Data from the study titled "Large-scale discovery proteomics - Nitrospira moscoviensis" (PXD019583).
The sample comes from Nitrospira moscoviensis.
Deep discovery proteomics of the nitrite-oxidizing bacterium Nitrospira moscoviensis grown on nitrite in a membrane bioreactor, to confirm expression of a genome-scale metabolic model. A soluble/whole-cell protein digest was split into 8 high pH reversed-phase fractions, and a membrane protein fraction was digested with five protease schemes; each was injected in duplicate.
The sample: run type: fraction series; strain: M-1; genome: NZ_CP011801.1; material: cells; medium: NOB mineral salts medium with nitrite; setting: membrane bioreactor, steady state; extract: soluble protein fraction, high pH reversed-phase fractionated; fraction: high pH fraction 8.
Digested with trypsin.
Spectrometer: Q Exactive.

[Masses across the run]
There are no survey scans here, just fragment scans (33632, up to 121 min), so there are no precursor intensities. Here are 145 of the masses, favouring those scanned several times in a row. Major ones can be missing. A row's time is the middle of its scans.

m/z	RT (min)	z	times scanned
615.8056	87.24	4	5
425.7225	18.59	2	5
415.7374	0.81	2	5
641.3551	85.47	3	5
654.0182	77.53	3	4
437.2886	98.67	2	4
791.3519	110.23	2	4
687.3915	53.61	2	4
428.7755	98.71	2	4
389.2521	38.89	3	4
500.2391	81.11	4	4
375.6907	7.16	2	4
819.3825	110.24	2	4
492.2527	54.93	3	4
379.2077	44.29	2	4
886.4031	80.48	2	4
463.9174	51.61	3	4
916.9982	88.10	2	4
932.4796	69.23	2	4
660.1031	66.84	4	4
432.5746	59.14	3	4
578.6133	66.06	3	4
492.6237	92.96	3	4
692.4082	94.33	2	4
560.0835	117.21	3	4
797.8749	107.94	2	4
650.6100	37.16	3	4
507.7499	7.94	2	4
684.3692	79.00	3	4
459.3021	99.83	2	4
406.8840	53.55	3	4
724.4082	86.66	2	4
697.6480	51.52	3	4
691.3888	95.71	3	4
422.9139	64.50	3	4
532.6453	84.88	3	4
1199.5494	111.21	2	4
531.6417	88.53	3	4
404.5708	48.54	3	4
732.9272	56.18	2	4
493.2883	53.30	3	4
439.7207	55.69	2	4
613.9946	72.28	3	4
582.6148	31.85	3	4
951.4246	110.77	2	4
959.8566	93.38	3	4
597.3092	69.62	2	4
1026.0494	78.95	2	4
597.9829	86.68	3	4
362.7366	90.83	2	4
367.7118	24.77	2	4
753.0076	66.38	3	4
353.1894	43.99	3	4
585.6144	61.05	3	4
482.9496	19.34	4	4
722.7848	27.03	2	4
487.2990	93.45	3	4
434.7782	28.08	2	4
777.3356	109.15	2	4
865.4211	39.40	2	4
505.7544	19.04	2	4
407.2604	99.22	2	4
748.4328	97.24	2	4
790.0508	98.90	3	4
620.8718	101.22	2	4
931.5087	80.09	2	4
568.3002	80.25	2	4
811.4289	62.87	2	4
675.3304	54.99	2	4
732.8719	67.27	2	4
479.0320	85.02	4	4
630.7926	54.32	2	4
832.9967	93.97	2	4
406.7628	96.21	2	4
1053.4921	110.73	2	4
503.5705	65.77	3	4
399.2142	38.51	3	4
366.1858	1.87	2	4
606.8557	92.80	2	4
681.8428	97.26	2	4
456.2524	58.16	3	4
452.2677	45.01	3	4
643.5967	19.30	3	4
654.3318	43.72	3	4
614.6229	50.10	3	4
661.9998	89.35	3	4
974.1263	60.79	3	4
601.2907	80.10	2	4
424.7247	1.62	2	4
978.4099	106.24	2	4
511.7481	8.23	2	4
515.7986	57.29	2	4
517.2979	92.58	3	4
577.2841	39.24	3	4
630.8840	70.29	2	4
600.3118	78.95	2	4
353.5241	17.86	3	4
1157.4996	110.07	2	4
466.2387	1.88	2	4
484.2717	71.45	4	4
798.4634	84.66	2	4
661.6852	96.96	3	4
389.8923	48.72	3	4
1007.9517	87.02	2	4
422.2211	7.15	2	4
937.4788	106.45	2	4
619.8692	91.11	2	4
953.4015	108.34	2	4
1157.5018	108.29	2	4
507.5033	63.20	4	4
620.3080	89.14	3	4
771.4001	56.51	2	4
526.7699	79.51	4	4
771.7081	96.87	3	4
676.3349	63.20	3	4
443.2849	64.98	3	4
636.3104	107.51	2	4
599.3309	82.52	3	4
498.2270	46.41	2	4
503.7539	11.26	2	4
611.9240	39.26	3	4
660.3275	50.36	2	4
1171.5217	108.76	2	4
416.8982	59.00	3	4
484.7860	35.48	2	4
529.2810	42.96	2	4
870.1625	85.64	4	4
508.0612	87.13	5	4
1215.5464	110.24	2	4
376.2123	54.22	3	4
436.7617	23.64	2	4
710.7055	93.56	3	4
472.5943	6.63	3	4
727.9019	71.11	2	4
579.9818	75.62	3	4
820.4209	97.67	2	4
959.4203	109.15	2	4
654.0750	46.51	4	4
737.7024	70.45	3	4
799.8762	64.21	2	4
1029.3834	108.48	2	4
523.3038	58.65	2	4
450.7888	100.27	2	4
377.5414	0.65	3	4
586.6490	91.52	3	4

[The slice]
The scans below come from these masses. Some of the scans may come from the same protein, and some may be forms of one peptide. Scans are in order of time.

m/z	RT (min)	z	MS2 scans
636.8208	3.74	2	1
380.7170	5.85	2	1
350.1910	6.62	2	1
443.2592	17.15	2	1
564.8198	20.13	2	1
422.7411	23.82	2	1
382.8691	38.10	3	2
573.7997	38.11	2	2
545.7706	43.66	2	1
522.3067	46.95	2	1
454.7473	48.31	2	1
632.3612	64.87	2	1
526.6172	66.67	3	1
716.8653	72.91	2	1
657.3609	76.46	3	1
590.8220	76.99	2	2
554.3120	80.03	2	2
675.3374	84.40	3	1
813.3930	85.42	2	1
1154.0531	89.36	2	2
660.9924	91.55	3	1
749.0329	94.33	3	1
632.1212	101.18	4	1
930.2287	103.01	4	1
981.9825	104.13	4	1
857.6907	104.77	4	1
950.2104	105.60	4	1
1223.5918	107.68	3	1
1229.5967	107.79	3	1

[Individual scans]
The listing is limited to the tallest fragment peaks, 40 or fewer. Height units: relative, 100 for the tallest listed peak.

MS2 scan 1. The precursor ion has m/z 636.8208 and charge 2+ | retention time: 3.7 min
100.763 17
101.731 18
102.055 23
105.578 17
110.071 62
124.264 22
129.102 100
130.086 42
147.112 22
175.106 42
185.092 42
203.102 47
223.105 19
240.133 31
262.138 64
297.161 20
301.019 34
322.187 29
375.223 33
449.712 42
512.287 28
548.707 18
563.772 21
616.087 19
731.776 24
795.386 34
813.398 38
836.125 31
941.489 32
Ranking:
- TTEKETAHLDK	99%
From: Isoprenyl transferase (ispU, A0A0K2GA60)
Peak identities: 102.06: imm(E), 110.07: imm(H), 129.10: y1-18, 130.09: y1-17, 147.11: y1, 175.11: a2, 185.09: b2-18, 203.10: b2, 262.14: y2, 322.19: internal-AHL, 375.22: y3, 449.71: b8(2+), 512.29: y4, 563.77: b10(2+), 795.39: y7-18, 813.40: y7, 941.49: y8

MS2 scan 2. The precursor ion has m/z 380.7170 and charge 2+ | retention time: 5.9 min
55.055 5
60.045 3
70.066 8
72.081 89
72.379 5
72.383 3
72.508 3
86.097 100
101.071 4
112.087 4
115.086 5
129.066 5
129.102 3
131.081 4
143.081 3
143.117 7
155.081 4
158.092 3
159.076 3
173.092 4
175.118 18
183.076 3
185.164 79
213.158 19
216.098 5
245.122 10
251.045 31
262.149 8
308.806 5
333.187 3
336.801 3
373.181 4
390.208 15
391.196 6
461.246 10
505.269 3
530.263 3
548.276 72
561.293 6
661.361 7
Ranking:
- VLSAGASR	99%
From: Saccharopine dehydrogenase (NITMOv2_4412, A0A0K2GJI1)
Peak identities: 60.05: imm(S), 72.08: imm(V), 86.10: imm(L/I), 101.07: internal-AG-28, 112.09: imm(R-17), 129.07: internal-AG, 131.08: internal-SA-28, 158.09: y1-17, 159.08: internal-SA, 175.12: y1, 185.16: a2, 213.16: b2, 216.10: internal-SAG, 245.12: y2-17, 262.15: y2, 333.19: y3, 373.18: y4-17, 390.21: y4, 461.25: y5, 530.26: y6-18, 548.28: y6, 661.36: y7

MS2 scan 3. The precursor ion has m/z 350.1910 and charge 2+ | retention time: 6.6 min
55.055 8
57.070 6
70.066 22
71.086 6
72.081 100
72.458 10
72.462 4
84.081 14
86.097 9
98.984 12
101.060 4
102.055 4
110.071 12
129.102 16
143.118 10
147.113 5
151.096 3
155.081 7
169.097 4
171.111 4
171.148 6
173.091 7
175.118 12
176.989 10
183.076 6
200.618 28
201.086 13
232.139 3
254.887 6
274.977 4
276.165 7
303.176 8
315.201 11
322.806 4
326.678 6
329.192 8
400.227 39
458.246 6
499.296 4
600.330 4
Ranking:
- EAVPGRA	90%
From: Enolase (eno, A0A0K2GFS9)
Peak identities: 70.07: imm(P), 72.08: imm(V), 102.06: a1, 143.12: internal-AV-28, 155.08: internal-PG, 171.11: internal-AV, 173.09: a2, 183.08: b2-18, 200.62: y4(2+), 201.09: b2, 303.18: y3, 400.23: y4, 499.30: y5

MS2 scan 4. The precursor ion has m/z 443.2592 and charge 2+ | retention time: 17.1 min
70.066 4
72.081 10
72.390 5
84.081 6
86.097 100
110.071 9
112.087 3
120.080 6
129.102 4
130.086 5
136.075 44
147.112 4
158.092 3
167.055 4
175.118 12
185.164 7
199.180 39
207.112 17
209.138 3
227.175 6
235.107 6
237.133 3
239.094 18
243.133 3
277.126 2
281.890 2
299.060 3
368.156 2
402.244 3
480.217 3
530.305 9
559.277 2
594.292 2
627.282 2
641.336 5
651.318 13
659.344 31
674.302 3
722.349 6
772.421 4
Ranking:
- LIEQQVR	99%
From: Isoprenyl transferase (ispU, A0A0K2GA60)
Peak identities: 72.08: imm(V), 86.10: imm(L/I), 112.09: imm(R-17), 158.09: y1-17, 175.12: y1, 199.18: a2, 227.18: b2, 243.13: internal-IE, 402.24: y3, 530.31: y4, 641.34: y5-18, 659.34: y5, 772.42: y6

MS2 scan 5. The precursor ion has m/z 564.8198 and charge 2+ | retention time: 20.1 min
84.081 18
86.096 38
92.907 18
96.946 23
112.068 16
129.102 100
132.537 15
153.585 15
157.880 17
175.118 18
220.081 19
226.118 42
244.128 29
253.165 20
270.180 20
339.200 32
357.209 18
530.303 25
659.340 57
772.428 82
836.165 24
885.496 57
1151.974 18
Compared with scan 4, this peptide measures about 243.12 Da heavier. Shared peaks include that scan's y1, y4, y5 and y6.
Ranking:
- DKLIEQQVR	99%
From: Isoprenyl transferase (ispU, A0A0K2GA60)
Peak identities: 84.08: imm(K-17), 86.10: imm(L/I), 175.12: y1, 226.12: b2-18, 244.13: b2, 339.20: b3-18, 357.21: b3, 530.30: y4, 659.34: y5, 772.43: y6

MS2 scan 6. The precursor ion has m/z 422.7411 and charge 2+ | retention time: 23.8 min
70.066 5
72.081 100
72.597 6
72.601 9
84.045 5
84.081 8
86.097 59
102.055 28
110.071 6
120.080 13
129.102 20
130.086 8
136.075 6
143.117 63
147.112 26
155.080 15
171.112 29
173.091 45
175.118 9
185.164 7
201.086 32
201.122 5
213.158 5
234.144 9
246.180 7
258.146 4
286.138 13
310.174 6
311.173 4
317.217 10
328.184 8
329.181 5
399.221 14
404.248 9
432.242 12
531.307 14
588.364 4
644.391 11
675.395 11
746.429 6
Ranking:
- AEIVDAVK	99%
From: Isoprenyl transferase (ispU, A0A0K2GA60)
Peak identities: 72.08: imm(V), 84.05: imm(E-18), 84.08: imm(K-17), 86.10: imm(L/I), 102.06: imm(E), 129.10: y1-18, 130.09: y1-17, 143.12: internal-AV-28, 147.11: y1, 171.11: internal-AV, 173.09: a2, 185.16: internal-IV-28, 201.09: b2, 213.16: internal-IV, 246.18: y2, 286.14: internal-VDA, 317.22: y3, 328.18: internal-IVD, 399.22: internal-IVDA, 432.24: y4, 531.31: y5, 644.39: y6

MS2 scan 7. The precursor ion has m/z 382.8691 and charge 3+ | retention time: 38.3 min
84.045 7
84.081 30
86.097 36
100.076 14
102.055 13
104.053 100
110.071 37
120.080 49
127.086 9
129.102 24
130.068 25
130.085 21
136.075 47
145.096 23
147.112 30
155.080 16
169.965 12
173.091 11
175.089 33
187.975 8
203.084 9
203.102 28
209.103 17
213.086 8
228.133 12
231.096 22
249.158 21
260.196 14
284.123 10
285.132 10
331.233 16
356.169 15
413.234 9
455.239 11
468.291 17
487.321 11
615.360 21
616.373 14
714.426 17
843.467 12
Ranking:
- MATEVFHALK	99%
From: Enolase (eno, A0A0K2GFS9)
Peak identities: 84.05: imm(E-18), 84.08: imm(K-17), 86.10: imm(L/I), 102.06: imm(E), 104.05: imm(M), 110.07: imm(H), 120.08: imm(F), 129.10: y1-18, 130.09: y1-17, 145.10: internal-AT-28, 147.11: y1, 155.08: internal-AT-18, 173.09: internal-AT, 175.09: a2, 203.08: b2, 203.10: internal-TE-28, 209.10: internal-HA, 213.09: internal-TE-18, 231.10: internal-TE, 260.20: y2, 285.13: internal-FH, 331.23: y3, 356.17: internal-FHA, 413.23: y7-18(2+), 455.24: internal-VFHA, 468.29: y4, 615.36: y5, 714.43: y6, 843.47: y7

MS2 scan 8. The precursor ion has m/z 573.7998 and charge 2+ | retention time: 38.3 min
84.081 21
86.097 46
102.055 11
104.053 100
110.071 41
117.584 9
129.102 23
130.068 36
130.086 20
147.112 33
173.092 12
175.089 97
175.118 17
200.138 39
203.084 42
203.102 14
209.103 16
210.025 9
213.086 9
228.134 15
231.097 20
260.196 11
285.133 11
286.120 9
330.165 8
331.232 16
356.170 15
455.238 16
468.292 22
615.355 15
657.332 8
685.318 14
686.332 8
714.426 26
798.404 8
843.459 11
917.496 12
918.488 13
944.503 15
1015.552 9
Same neutral mass as scan 7, at another charge and at about the same time. Shared peaks include scan 7's b2, y1, y2, y3, y4, y5, y6 and y7.
Ranking:
- MATEVFHALK	99%
From: Enolase (eno, A0A0K2GFS9)
Peak identities: 84.08: imm(K-17), 86.10: imm(L/I), 102.06: imm(E), 104.05: imm(M), 110.07: imm(H), 129.10: y1-18, 130.09: y1-17, 147.11: y1, 173.09: internal-AT, 175.09: a2, 203.08: b2, 203.10: internal-TE-28, 209.10: internal-HA, 213.09: internal-TE-18, 231.10: internal-TE, 260.20: y2, 285.13: internal-FH, 286.12: b3-18, 330.17: internal-TEV, 331.23: y3, 356.17: internal-FHA, 455.24: internal-VFHA, 468.29: y4, 615.36: y5, 714.43: y6, 843.46: y7, 1015.55: y9

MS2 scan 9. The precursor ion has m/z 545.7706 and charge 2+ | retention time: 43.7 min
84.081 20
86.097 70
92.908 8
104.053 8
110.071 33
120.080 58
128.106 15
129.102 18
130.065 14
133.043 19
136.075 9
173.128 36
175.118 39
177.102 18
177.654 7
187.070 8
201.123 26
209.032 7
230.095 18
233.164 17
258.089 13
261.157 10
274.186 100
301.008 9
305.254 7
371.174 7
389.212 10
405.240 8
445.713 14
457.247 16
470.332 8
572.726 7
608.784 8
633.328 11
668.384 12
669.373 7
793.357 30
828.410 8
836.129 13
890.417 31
Ranking:
- VTPC[Carbamidomethyl]MLDVR	99%
From: Saccharopine dehydrogenase (NITMOv2_4412, A0A0K2GJI1)
Peak identities: 86.10: imm(L/I), 104.05: imm(M), 133.04: imm(C(cam)), 173.13: a2, 175.12: y1, 201.12: b2, 230.10: internal-PC[Carbamidomethyl]-28, 258.09: internal-PC[Carbamidomethyl], 274.19: y2, 389.21: y3, 445.71: y7(2+), 793.36: y6, 890.42: y7

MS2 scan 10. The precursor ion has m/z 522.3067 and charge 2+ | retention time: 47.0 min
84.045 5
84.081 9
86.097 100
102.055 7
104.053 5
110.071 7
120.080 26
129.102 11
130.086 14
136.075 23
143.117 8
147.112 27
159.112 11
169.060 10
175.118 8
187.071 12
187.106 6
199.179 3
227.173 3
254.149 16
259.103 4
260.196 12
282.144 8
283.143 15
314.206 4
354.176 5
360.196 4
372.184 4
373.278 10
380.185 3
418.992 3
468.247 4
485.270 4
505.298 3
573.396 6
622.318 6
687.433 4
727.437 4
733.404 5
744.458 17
Ranking:
- EGIGNSILIK	99%
From: Enolase (eno, A0A0K2GFS9)
Peak identities: 84.05: imm(E-18), 84.08: imm(K-17), 86.10: imm(L/I), 102.06: a1, 129.10: y1-18, 130.09: y1-17, 147.11: y1, 169.06: b2-18, 187.07: b2, 199.18: internal-IL-28, 227.17: internal-IL, 259.10: internal-GNS, 260.20: y2, 282.14: b3-18, 314.21: internal-SIL, 372.18: internal-IGNS, 373.28: y3, 573.40: y5, 687.43: y6, 727.44: y7-17, 744.46: y7

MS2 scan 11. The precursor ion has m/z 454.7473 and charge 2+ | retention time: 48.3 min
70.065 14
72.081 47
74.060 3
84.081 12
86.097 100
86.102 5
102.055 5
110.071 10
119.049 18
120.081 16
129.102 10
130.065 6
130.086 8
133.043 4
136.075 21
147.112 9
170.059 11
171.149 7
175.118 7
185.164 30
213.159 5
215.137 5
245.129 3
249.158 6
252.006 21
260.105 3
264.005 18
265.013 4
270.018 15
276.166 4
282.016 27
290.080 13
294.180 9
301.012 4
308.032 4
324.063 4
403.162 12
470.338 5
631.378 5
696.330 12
Ranking:
- LVC[Carbamidomethyl]ELFK	95%
From: Putative 2-oxoglutarate-Fe(II) oxygenase superfamily (NITMOv2_0492, A0A0K2G7K3)
Peak identities: 72.08: imm(V), 84.08: imm(K-17), 86.10: imm(L/I), 102.06: imm(E), 120.08: imm(F), 129.10: y1-18, 130.09: y1-17, 133.04: imm(C(cam)), 147.11: y1, 185.16: a2, 213.16: b2, 260.11: internal-VC[Carbamidomethyl], 290.08: internal-C[Carbamidomethyl]E, 294.18: y2, 403.16: internal-C[Carbamidomethyl]EL, 696.33: y5

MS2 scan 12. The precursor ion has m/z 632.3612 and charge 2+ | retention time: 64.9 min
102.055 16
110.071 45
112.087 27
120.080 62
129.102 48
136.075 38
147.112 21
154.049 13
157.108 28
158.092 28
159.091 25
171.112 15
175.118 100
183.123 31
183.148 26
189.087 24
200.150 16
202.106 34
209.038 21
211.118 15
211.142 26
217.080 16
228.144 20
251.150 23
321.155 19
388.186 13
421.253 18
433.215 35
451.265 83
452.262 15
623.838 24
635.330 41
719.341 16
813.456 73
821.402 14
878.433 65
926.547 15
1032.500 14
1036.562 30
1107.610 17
Ranking:
- RAPLFLDLYR	99%
From: Putative 2-oxoglutarate-Fe(II) oxygenase superfamily (NITMOv2_0492, A0A0K2G7K3)
Peak identities: 112.09: imm(R-17), 120.08: imm(F), 136.08: imm(Y), 157.11: y1-18, 158.09: y1-17, 175.12: y1, 183.15: internal-PL-28, 200.15: a2, 211.12: b2-17, 211.14: internal-PL, 228.14: b2, 321.16: y2-17, 421.25: b4-17, 451.27: y3, 813.46: b7, 926.55: b8, 1107.61: y9

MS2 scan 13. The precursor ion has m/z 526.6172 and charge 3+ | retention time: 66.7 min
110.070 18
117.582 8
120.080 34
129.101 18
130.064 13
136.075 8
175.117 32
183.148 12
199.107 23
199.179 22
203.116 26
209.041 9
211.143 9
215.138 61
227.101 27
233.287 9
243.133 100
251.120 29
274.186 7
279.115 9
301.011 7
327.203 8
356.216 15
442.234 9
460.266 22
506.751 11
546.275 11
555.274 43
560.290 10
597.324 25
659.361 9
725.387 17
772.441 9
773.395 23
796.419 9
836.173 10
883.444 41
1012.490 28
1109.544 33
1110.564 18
Ranking:
- LELLPESAQHWVR	99%
From: Isoprenyl transferase (ispU, A0A0K2GA60)
Peak identities: 110.07: imm(H), 175.12: y1, 183.15: internal-LP-28, 199.11: internal-PE-28, 211.14: internal-LP, 215.14: a2, 227.10: internal-PE, 243.13: b2, 274.19: y2, 356.22: b3, 442.23: y7(2+), 460.27: y3, 506.75: y8(2+), 546.28: y9-18(2+), 555.27: y9(2+), 597.32: y4, 659.36: y11-18(2+), 725.39: y5, 796.42: y6, 883.44: y7, 1012.49: y8, 1109.54: y9

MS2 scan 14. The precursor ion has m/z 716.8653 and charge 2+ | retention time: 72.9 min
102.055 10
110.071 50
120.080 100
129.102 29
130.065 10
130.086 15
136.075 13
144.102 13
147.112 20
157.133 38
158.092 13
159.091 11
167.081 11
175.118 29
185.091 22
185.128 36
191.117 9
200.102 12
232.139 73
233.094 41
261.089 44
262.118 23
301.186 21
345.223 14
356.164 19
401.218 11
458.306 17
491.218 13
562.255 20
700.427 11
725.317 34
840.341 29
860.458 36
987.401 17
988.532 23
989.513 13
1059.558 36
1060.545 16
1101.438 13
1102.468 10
Ranking:
- EMIAQC[Carbamidomethyl]LELGIR	99%
From: Isoprenyl transferase (ispU, A0A0K2GA60)
Peak identities: 102.06: a1, 158.09: y1-17, 175.12: y1, 233.09: a2, 261.09: b2, 345.22: y3, 356.16: b3-18, 458.31: y4, 700.43: y6, 860.46: y7, 1059.56: y9
Probably mixed in: LAFNFDYASGDGR/2 at m/z 716.82, with 185.13: b2, 232.14: y2, 491.22: y5, 562.26: y6, 725.32: y7, 840.34: y8

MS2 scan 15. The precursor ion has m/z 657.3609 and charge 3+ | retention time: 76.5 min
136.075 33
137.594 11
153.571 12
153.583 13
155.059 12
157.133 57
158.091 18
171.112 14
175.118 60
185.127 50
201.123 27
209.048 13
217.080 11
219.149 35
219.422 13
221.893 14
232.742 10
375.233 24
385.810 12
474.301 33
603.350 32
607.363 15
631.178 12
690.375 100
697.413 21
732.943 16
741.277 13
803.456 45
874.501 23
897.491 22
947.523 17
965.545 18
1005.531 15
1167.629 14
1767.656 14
Ranking:
- IGVLHSLSGTMAISEVSLR	99%
From: Putative urea ABC transporter, urea binding protein UrtA (NITMOv2_1251, A0A0K2G9Y4)
Peak identities: 157.13: internal-AI-28, 158.09: y1-17, 171.11: b2, 175.12: y1, 185.13: internal-AI, 201.12: internal-SL, 217.08: internal-SE, 375.23: y3, 474.30: y4, 603.35: y5, 607.36: b6, 690.38: y6, 803.46: y7, 874.50: y8, 947.52: b10-18, 965.55: b10, 1005.53: y9, 1167.63: b12

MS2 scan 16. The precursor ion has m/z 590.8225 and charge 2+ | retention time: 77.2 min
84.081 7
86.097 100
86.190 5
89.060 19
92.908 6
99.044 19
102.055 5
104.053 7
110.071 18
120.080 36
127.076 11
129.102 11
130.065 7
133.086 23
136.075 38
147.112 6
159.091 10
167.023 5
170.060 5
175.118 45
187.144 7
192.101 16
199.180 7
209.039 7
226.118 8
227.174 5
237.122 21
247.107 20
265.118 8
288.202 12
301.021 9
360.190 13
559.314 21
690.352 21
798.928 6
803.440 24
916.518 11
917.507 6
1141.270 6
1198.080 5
Ranking:
- YTILMGLVDR	99%
From: Putative 2-oxoglutarate-Fe(II) oxygenase superfamily (NITMOv2_0492, A0A0K2G7K3)
Peak identities: 86.10: imm(L/I), 104.05: imm(M), 136.08: imm(Y), 175.12: y1, 199.18: internal-IL-28, 227.17: internal-IL, 237.12: a2, 247.11: b2-18, 265.12: b2, 360.19: b3-18, 559.31: y5, 690.35: y6, 803.44: y7, 916.52: y8

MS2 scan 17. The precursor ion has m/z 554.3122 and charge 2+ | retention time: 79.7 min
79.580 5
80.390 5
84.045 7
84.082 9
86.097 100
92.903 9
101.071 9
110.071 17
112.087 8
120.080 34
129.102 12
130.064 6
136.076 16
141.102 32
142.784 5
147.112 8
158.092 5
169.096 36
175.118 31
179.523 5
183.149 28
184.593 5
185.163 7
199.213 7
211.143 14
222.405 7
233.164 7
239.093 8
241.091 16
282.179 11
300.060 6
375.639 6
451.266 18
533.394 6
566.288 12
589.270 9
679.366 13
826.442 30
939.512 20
Ranking:
- APLFLDLYR	99%
From: Putative 2-oxoglutarate-Fe(II) oxygenase superfamily (NITMOv2_0492, A0A0K2G7K3)
Peak identities: 86.10: imm(L/I), 112.09: imm(R-17), 120.08: imm(F), 136.08: imm(Y), 141.10: a2, 158.09: y1-17, 169.10: b2, 175.12: y1, 183.15: internal-PL-28, 211.14: internal-PL, 282.18: b3, 451.27: y3, 566.29: y4, 679.37: y5, 826.44: y6, 939.51: y7

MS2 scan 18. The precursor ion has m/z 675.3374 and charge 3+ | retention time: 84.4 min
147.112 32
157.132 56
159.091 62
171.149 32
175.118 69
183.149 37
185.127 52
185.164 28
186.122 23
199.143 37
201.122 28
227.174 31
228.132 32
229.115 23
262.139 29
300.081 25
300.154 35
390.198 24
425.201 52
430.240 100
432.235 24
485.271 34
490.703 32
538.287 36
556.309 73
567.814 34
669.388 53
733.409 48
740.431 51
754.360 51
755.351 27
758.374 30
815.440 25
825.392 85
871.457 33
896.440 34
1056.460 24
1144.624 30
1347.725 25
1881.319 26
Ranking:
- AGKDIALALDC[Carbamidomethyl]AASELYDK	99%
From: Enolase (eno, A0A0K2GFS9)
Peak identities: 147.11: y1, 262.14: y2, 300.15: internal-DIA, 425.20: y3, 485.27: b5, 538.29: y4, 556.31: b6, 669.39: b7, 740.43: b8, 754.36: y6, 825.39: y7, 896.44: y8, 1056.46: y9

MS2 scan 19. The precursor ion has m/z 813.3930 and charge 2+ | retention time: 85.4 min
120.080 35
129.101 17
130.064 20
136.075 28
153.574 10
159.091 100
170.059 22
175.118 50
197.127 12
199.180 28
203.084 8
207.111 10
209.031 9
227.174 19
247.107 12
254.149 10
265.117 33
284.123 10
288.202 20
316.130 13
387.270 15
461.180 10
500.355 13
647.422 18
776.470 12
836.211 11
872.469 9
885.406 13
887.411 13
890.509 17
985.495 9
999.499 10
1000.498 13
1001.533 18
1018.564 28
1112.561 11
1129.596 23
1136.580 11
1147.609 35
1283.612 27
Ranking:
- EYWEQNEFLVIR	90%
From: Putative 2-oxoglutarate-Fe(II) oxygenase superfamily (NITMOv2_0492, A0A0K2G7K3)
Peak identities: 120.08: imm(F), 136.08: imm(Y), 159.09: imm(W), 175.12: y1, 265.12: a2, 288.20: y2, 316.13: internal-WE, 387.27: y3, 461.18: b3-18, 500.36: y4, 647.42: y5, 776.47: y6, 890.51: y7, 1001.53: y8-17, 1018.56: y8, 1129.60: y9-18, 1147.61: y9

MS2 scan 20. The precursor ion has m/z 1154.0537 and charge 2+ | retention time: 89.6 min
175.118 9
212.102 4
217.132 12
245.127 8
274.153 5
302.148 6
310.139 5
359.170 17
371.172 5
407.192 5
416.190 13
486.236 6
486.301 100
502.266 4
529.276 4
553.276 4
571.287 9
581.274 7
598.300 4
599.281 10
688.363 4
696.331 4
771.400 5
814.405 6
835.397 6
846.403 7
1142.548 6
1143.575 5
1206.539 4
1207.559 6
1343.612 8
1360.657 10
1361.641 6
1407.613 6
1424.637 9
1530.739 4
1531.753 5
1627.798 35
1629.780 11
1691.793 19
Ranking: not identified

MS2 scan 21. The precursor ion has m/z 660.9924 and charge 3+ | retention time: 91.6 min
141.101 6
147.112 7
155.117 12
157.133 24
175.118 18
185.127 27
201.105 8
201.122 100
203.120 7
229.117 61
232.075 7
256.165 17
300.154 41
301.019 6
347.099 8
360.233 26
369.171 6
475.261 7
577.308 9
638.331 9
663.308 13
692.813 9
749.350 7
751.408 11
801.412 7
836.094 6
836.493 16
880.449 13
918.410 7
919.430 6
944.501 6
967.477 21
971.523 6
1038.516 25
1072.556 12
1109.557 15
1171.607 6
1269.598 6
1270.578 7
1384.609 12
Ranking:
- DIALALDC[Carbamidomethyl]AASELYDKGR	99%
From: Enolase (eno, A0A0K2GFS9)
Peak identities: 157.13: internal-IA-28, 175.12: y1, 185.13: internal-IA, 201.12: a2, 229.12: b2, 232.08: internal-C[Carbamidomethyl]A, 256.17: internal-ALA, 300.15: b3, 347.10: internal-DC[Carbamidomethyl]A, 360.23: y3, 475.26: y4, 638.33: y5, 692.81: y12(2+), 749.35: y13(2+), 751.41: y6, 880.45: y7, 967.48: y8, 1038.52: y9, 1109.56: y10, 1269.60: y11, 1384.61: y12

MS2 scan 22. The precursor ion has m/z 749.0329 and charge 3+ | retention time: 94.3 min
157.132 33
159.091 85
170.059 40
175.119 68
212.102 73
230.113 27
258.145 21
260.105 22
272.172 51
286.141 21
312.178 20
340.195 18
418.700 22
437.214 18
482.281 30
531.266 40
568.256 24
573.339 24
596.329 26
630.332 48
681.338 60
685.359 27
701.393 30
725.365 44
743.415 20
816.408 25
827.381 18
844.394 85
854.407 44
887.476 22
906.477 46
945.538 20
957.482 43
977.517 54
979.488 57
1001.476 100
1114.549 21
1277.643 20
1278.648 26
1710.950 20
Ranking:
- DGLPPNGAMLYIFEENGLHR via the M+2 peak	99%
From: DUF192 domain-containing protein (NITMOv2_4489, A0A0K2GIS7)
Peak identities: 175.12: y1, 258.15: a3, 260.11: internal-GAM, 286.14: b3, 312.18: y2, 418.70: y7-18(2+), 437.21: internal-PPNGA, 482.28: y4, 568.26: internal-PPNGAM, 596.33: y5, 725.37: y6, 816.41: y14-18(2+), 854.41: y7, 979.49: y17(2+), 1001.48: y8, 1114.55: y9, 1277.64: y10, 1278.65: y10 M+1

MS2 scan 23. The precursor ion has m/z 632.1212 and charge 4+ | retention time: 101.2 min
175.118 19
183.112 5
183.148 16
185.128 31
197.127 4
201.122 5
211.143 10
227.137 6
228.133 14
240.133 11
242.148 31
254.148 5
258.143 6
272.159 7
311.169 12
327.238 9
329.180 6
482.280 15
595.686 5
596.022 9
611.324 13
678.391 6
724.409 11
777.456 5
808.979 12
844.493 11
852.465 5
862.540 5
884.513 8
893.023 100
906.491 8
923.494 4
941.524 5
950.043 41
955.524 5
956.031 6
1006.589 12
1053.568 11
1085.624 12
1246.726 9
Ranking:
- AIGISALNPATLRPLLAQLEAHVR via the M+1 peak	99%
From: GTPase HflX (hflX, A0A0K2GCC3)
Peak identities: 175.12: y1, 183.11: internal-IS-18, 183.15: internal-PL-28, 185.13: b2, 201.12: internal-IS, 211.14: internal-PL, 228.13: internal-LN, 240.13: internal-GIS-18, 242.15: b3, 254.15: internal-ISA-18, 258.14: internal-GIS, 272.16: internal-ISA, 329.18: internal-GISA, 482.28: y4, 595.69: y16(3+), 596.02: y16(3+) M+1, 611.32: y5, 724.41: y6, 808.98: y14(2+), 844.49: y15(2+), 852.47: y7, 884.51: y16-17(2+), 893.02: y16(2+), 923.49: y8, 941.52: y17-17(2+), 950.04: y17(2+), 1006.59: y18(2+), 1085.62: y20(2+), 1246.73: y11

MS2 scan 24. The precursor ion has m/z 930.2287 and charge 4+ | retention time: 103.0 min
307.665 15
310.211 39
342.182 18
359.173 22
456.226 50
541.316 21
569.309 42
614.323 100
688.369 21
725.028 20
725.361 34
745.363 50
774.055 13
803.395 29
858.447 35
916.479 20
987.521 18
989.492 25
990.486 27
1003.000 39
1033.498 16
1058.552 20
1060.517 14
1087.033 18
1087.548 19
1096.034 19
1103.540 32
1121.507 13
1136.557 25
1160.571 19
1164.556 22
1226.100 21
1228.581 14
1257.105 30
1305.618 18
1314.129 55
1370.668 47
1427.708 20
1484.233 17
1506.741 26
Ranking:
- VLPVPLMNIINGGAHADNRLDLQEFMIMPVGADR via the M+1 peak	98%
From: Enolase (eno, A0A0K2GFS9)
Peak identities: 307.67: y6(2+), 310.21: b3, 342.18: internal-PLM, 359.17: internal-LMN, 456.23: internal-PLMN, 569.31: internal-PLMNI, 614.32: y6, 745.36: y7, 858.45: y8, 989.49: y9, 1003.00: y17(2+), 1033.50: y28(3+), 1060.52: y18(2+), 1087.03: y19-18(2+), 1096.03: y19(2+), 1103.54: y30(3+), 1136.56: y10, 1164.56: y20(2+), 1228.58: y22(2+), 1257.11: y23(2+), 1305.62: y24-17(2+), 1314.13: y24(2+), 1370.67: y25(2+), 1484.23: y27(2+), 1506.74: y13

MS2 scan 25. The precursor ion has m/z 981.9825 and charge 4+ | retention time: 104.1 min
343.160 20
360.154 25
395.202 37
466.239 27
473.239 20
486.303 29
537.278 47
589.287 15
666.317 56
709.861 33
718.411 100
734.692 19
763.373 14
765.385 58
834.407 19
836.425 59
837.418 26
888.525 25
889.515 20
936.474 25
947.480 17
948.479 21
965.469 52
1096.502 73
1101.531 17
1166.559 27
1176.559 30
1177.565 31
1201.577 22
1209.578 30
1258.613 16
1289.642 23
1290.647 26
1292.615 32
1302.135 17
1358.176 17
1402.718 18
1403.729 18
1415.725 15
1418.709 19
Ranking:
- KKGLSTAVGDEGGFAPDLQSNEEALSLIMEAVEAAGYR via the M+1 peak	85%
- none of these	15%
From: Enolase (eno, A0A0K2GFS9)
Peak identities: 343.16: internal-AVGD, 395.20: y3, 466.24: y4, 537.28: y5, 666.32: y6, 709.86: b15(2+), 734.69: b22(3+), 765.39: y7, 836.43: y8, 936.47: b19(2+), 965.47: y9, 1096.50: y10, 1101.53: b22(2+), 1201.58: b24(2+), 1209.58: y11, 1292.62: b26-18(2+), 1358.18: b27(2+), 1418.71: b15

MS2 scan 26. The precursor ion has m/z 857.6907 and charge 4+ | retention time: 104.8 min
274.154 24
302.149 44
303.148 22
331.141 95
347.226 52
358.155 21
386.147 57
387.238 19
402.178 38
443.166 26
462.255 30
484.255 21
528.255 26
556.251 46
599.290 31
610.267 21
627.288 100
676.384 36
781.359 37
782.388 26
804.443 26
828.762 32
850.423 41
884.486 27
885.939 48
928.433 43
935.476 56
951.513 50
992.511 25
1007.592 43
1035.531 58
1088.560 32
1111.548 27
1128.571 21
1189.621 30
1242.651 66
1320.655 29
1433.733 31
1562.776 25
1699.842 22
Ranking:
- AFVPQC[Carbamidomethyl]GLAPGFISIVAHELMTHFQTIDTVK	99%
From: Saccharopine dehydrogenase (NITMOv2_4412, A0A0K2GJI1)
Peak identities: 302.15: internal-PGF, 331.14: internal-C[Carbamidomethyl]GL, 347.23: y3, 386.15: internal-PQC[Carbamidomethyl], 402.18: internal-C[Carbamidomethyl]GLA, 443.17: internal-PQC[Carbamidomethyl]G, 462.26: y4, 556.25: internal-PQC[Carbamidomethyl]GL, 627.29: internal-PQC[Carbamidomethyl]GLA, 676.38: y6, 804.44: y7, 828.76: y22(3+), 850.42: y14(2+), 885.94: y15(2+), 935.48: y16(2+), 951.51: y8, 1035.53: y18(2+), 1088.56: y9, 1111.55: b21-17(2+), 1189.62: y10, 1242.65: y22(2+), 1320.66: y11, 1433.73: y12, 1562.78: y13, 1699.84: y14

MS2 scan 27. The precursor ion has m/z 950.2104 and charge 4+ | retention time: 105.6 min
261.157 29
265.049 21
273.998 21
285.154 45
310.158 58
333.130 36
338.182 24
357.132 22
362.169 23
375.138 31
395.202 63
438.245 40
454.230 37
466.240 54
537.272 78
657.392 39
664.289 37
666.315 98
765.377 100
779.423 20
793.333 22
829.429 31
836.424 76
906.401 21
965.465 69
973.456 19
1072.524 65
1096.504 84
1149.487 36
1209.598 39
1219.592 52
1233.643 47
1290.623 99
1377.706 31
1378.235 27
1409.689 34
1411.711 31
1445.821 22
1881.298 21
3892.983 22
Ranking:
- KGLSTAVGDEGGFAPDLQSN[Deamidated]EEALSLIMEAVEAAGYR via the M+1 peak	50%
- KGLSTAVGDEGGFAPDLQSNEEALSLIMEAVEAAGYR via the M+2 peak	25%
- KGLSTAVGDEGGFAPDLQ[Deamidated]SNEEALSLIMEAVEAAGYR via the M+1 peak	15%
From: Enolase (eno, A0A0K2GFS9)
Peak identities (best match): 338.18: y2, 395.20: y3, 454.23: internal-PDLQ, 466.24: y4, 537.27: y5, 657.39: b7, 666.32: y6, 765.38: y7, 829.43: b9, 836.42: y8, 965.47: y9, 973.46: b20(2+), 1072.52: b12, 1096.50: y10, 1209.60: y11, 1219.59: b13, 1290.62: b14, 1409.69: y13

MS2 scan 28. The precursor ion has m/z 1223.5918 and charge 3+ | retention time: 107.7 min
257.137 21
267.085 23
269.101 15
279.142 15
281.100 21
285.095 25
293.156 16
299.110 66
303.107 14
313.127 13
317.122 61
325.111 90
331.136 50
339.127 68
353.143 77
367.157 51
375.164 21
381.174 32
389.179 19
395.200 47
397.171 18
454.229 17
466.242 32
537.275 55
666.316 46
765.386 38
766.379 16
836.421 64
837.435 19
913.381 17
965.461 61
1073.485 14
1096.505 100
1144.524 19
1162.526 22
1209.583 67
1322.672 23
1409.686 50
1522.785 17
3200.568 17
Ranking:
- GLSTAVGDEGGFAPDLQSNEEALSLIMEAVEAAGYR via the M+1 peak	70%
- GLSTAVGDEGGFAPDLQSN[Deamidated]EEALSLIMEAVEAAGYR	15%
- none of these	15%
From: Enolase (eno, A0A0K2GFS9)
Peak identities (best match): 395.20: y3, 454.23: internal-PDLQ, 466.24: y4, 537.28: y5, 666.32: y6, 765.39: y7, 836.42: y8, 965.46: y9, 1073.49: b12-18, 1096.51: y10, 1144.52: b13-18, 1162.53: b13, 1209.58: y11, 1322.67: y12, 1409.69: y13, 1522.79: y14

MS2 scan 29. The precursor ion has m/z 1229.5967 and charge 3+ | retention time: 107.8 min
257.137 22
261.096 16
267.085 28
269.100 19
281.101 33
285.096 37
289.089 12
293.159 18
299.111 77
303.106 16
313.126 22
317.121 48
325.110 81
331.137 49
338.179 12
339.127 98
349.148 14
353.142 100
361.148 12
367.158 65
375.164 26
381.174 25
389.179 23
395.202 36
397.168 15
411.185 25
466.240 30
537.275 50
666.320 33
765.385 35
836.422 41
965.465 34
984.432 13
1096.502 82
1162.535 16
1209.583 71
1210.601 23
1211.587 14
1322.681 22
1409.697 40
Ranking:
- GLSTAVGDEGGFAP[Oxidation]DLQSNEEALSLIMEAVEAAGYR via the M+3 peak	90%
From: Enolase (eno, A0A0K2GFS9)
Peak identities: 338.18: y2, 389.18: internal-GFAP[Oxidation], 395.20: y3, 466.24: y4, 537.28: y5, 666.32: y6, 765.39: y7, 836.42: y8, 965.47: y9, 1096.50: y10, 1162.54: b13, 1209.58: y11, 1322.68: y12, 1409.70: y13

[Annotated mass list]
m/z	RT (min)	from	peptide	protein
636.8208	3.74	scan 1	TTEKETAHLDK	ispU
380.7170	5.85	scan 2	VLSAGASR	Saccharopine dehydrogenase (A0A0K2GJI1)
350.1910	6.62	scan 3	EAVPGRA	eno
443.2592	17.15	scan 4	LIEQQVR	ispU
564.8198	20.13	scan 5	DKLIEQQVR	ispU
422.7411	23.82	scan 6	AEIVDAVK	ispU
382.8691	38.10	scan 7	MATEVFHALK	eno
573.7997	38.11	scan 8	MATEVFHALK	eno
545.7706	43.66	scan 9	VTPC[Carbamidomethyl]MLDVR	Saccharopine dehydrogenase (A0A0K2GJI1)
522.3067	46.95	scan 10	EGIGNSILIK	eno
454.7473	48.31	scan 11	LVC[Carbamidomethyl]ELFK	Putative 2-oxoglutarate-Fe(II) oxygenase superfamily (A0A0K2G7K3)
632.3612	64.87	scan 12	RAPLFLDLYR	Putative 2-oxoglutarate-Fe(II) oxygenase superfamily (A0A0K2G7K3)
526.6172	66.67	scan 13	LELLPESAQHWVR	ispU
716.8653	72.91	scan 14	EMIAQC[Carbamidomethyl]LELGIR	ispU
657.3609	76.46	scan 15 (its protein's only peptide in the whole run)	IGVLHSLSGTMAISEVSLR	Putative urea ABC transporter, urea binding protein UrtA (A0A0K2G9Y4) (rests on one peptide)
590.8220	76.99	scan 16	YTILMGLVDR	Putative 2-oxoglutarate-Fe(II) oxygenase superfamily (A0A0K2G7K3)
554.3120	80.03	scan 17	APLFLDLYR	Putative 2-oxoglutarate-Fe(II) oxygenase superfamily (A0A0K2G7K3)
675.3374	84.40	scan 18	AGKDIALALDC[Carbamidomethyl]AASELYDK	eno
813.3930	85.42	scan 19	EYWEQNEFLVIR	Putative 2-oxoglutarate-Fe(II) oxygenase superfamily (A0A0K2G7K3)
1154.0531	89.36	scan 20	no label	-
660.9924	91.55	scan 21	DIALALDC[Carbamidomethyl]AASELYDKGR	eno
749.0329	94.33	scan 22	DGLPPNGAMLYIFEENGLHR via the M+2 peak	DUF192 domain-containing protein (A0A0K2GIS7)
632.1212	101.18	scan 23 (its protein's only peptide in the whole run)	AIGISALNPATLRPLLAQLEAHVR via the M+1 peak	hflX (rests on one peptide)
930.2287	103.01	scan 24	VLPVPLMNIINGGAHADNRLDLQEFMIMPVGADR via the M+1 peak	eno
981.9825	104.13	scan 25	KKGLSTAVGDEGGFAPDLQSNEEALSLIMEAVEAAGYR via the M+1 peak	eno
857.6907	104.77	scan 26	AFVPQC[Carbamidomethyl]GLAPGFISIVAHELMTHFQTIDTVK	Saccharopine dehydrogenase (A0A0K2GJI1)
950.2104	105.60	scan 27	KGLSTAVGDEGGFAPDLQSN[Deamidated]EEALSLIMEAVEAAGYR via the M+1 peak (uncertain)	eno
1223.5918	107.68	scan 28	GLSTAVGDEGGFAPDLQSNEEALSLIMEAVEAAGYR via the M+1 peak (uncertain)	eno
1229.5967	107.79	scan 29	GLSTAVGDEGGFAP[Oxidation]DLQSNEEALSLIMEAVEAAGYR via the M+3 peak	eno

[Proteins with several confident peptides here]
- Scans 1, 4, 5, 6, 13 and 14: 6 peptides of Isoprenyl transferase (ispU, A0A0K2GA60). These scans cover residues 61-72, 107-115, 122-145 and 158-165 of its 261 residues.
- Scans 2, 9 and 26: 3 peptides of Saccharopine dehydrogenase (NITMOv2_4412, A0A0K2GJI1). These scans cover residues 50-58 and 113-151 of its 362 residues.
- Scans 3, 7, 8, 10, 18, 21, 24, 25, 27, 28 and 29: 9 peptides of Enolase (eno, A0A0K2GFS9). These scans cover residues 141-174, 181-190, 195-253, 329-338 and 422-428 of its 428 residues.
- Scans 11, 12, 16, 17 and 19: 5 peptides of Putative 2-oxoglutarate-Fe(II) oxygenase superfamily (NITMOv2_0492, A0A0K2G7K3). These scans cover residues 28-39, 84-93, 146-155 and 161-167 of its 252 residues.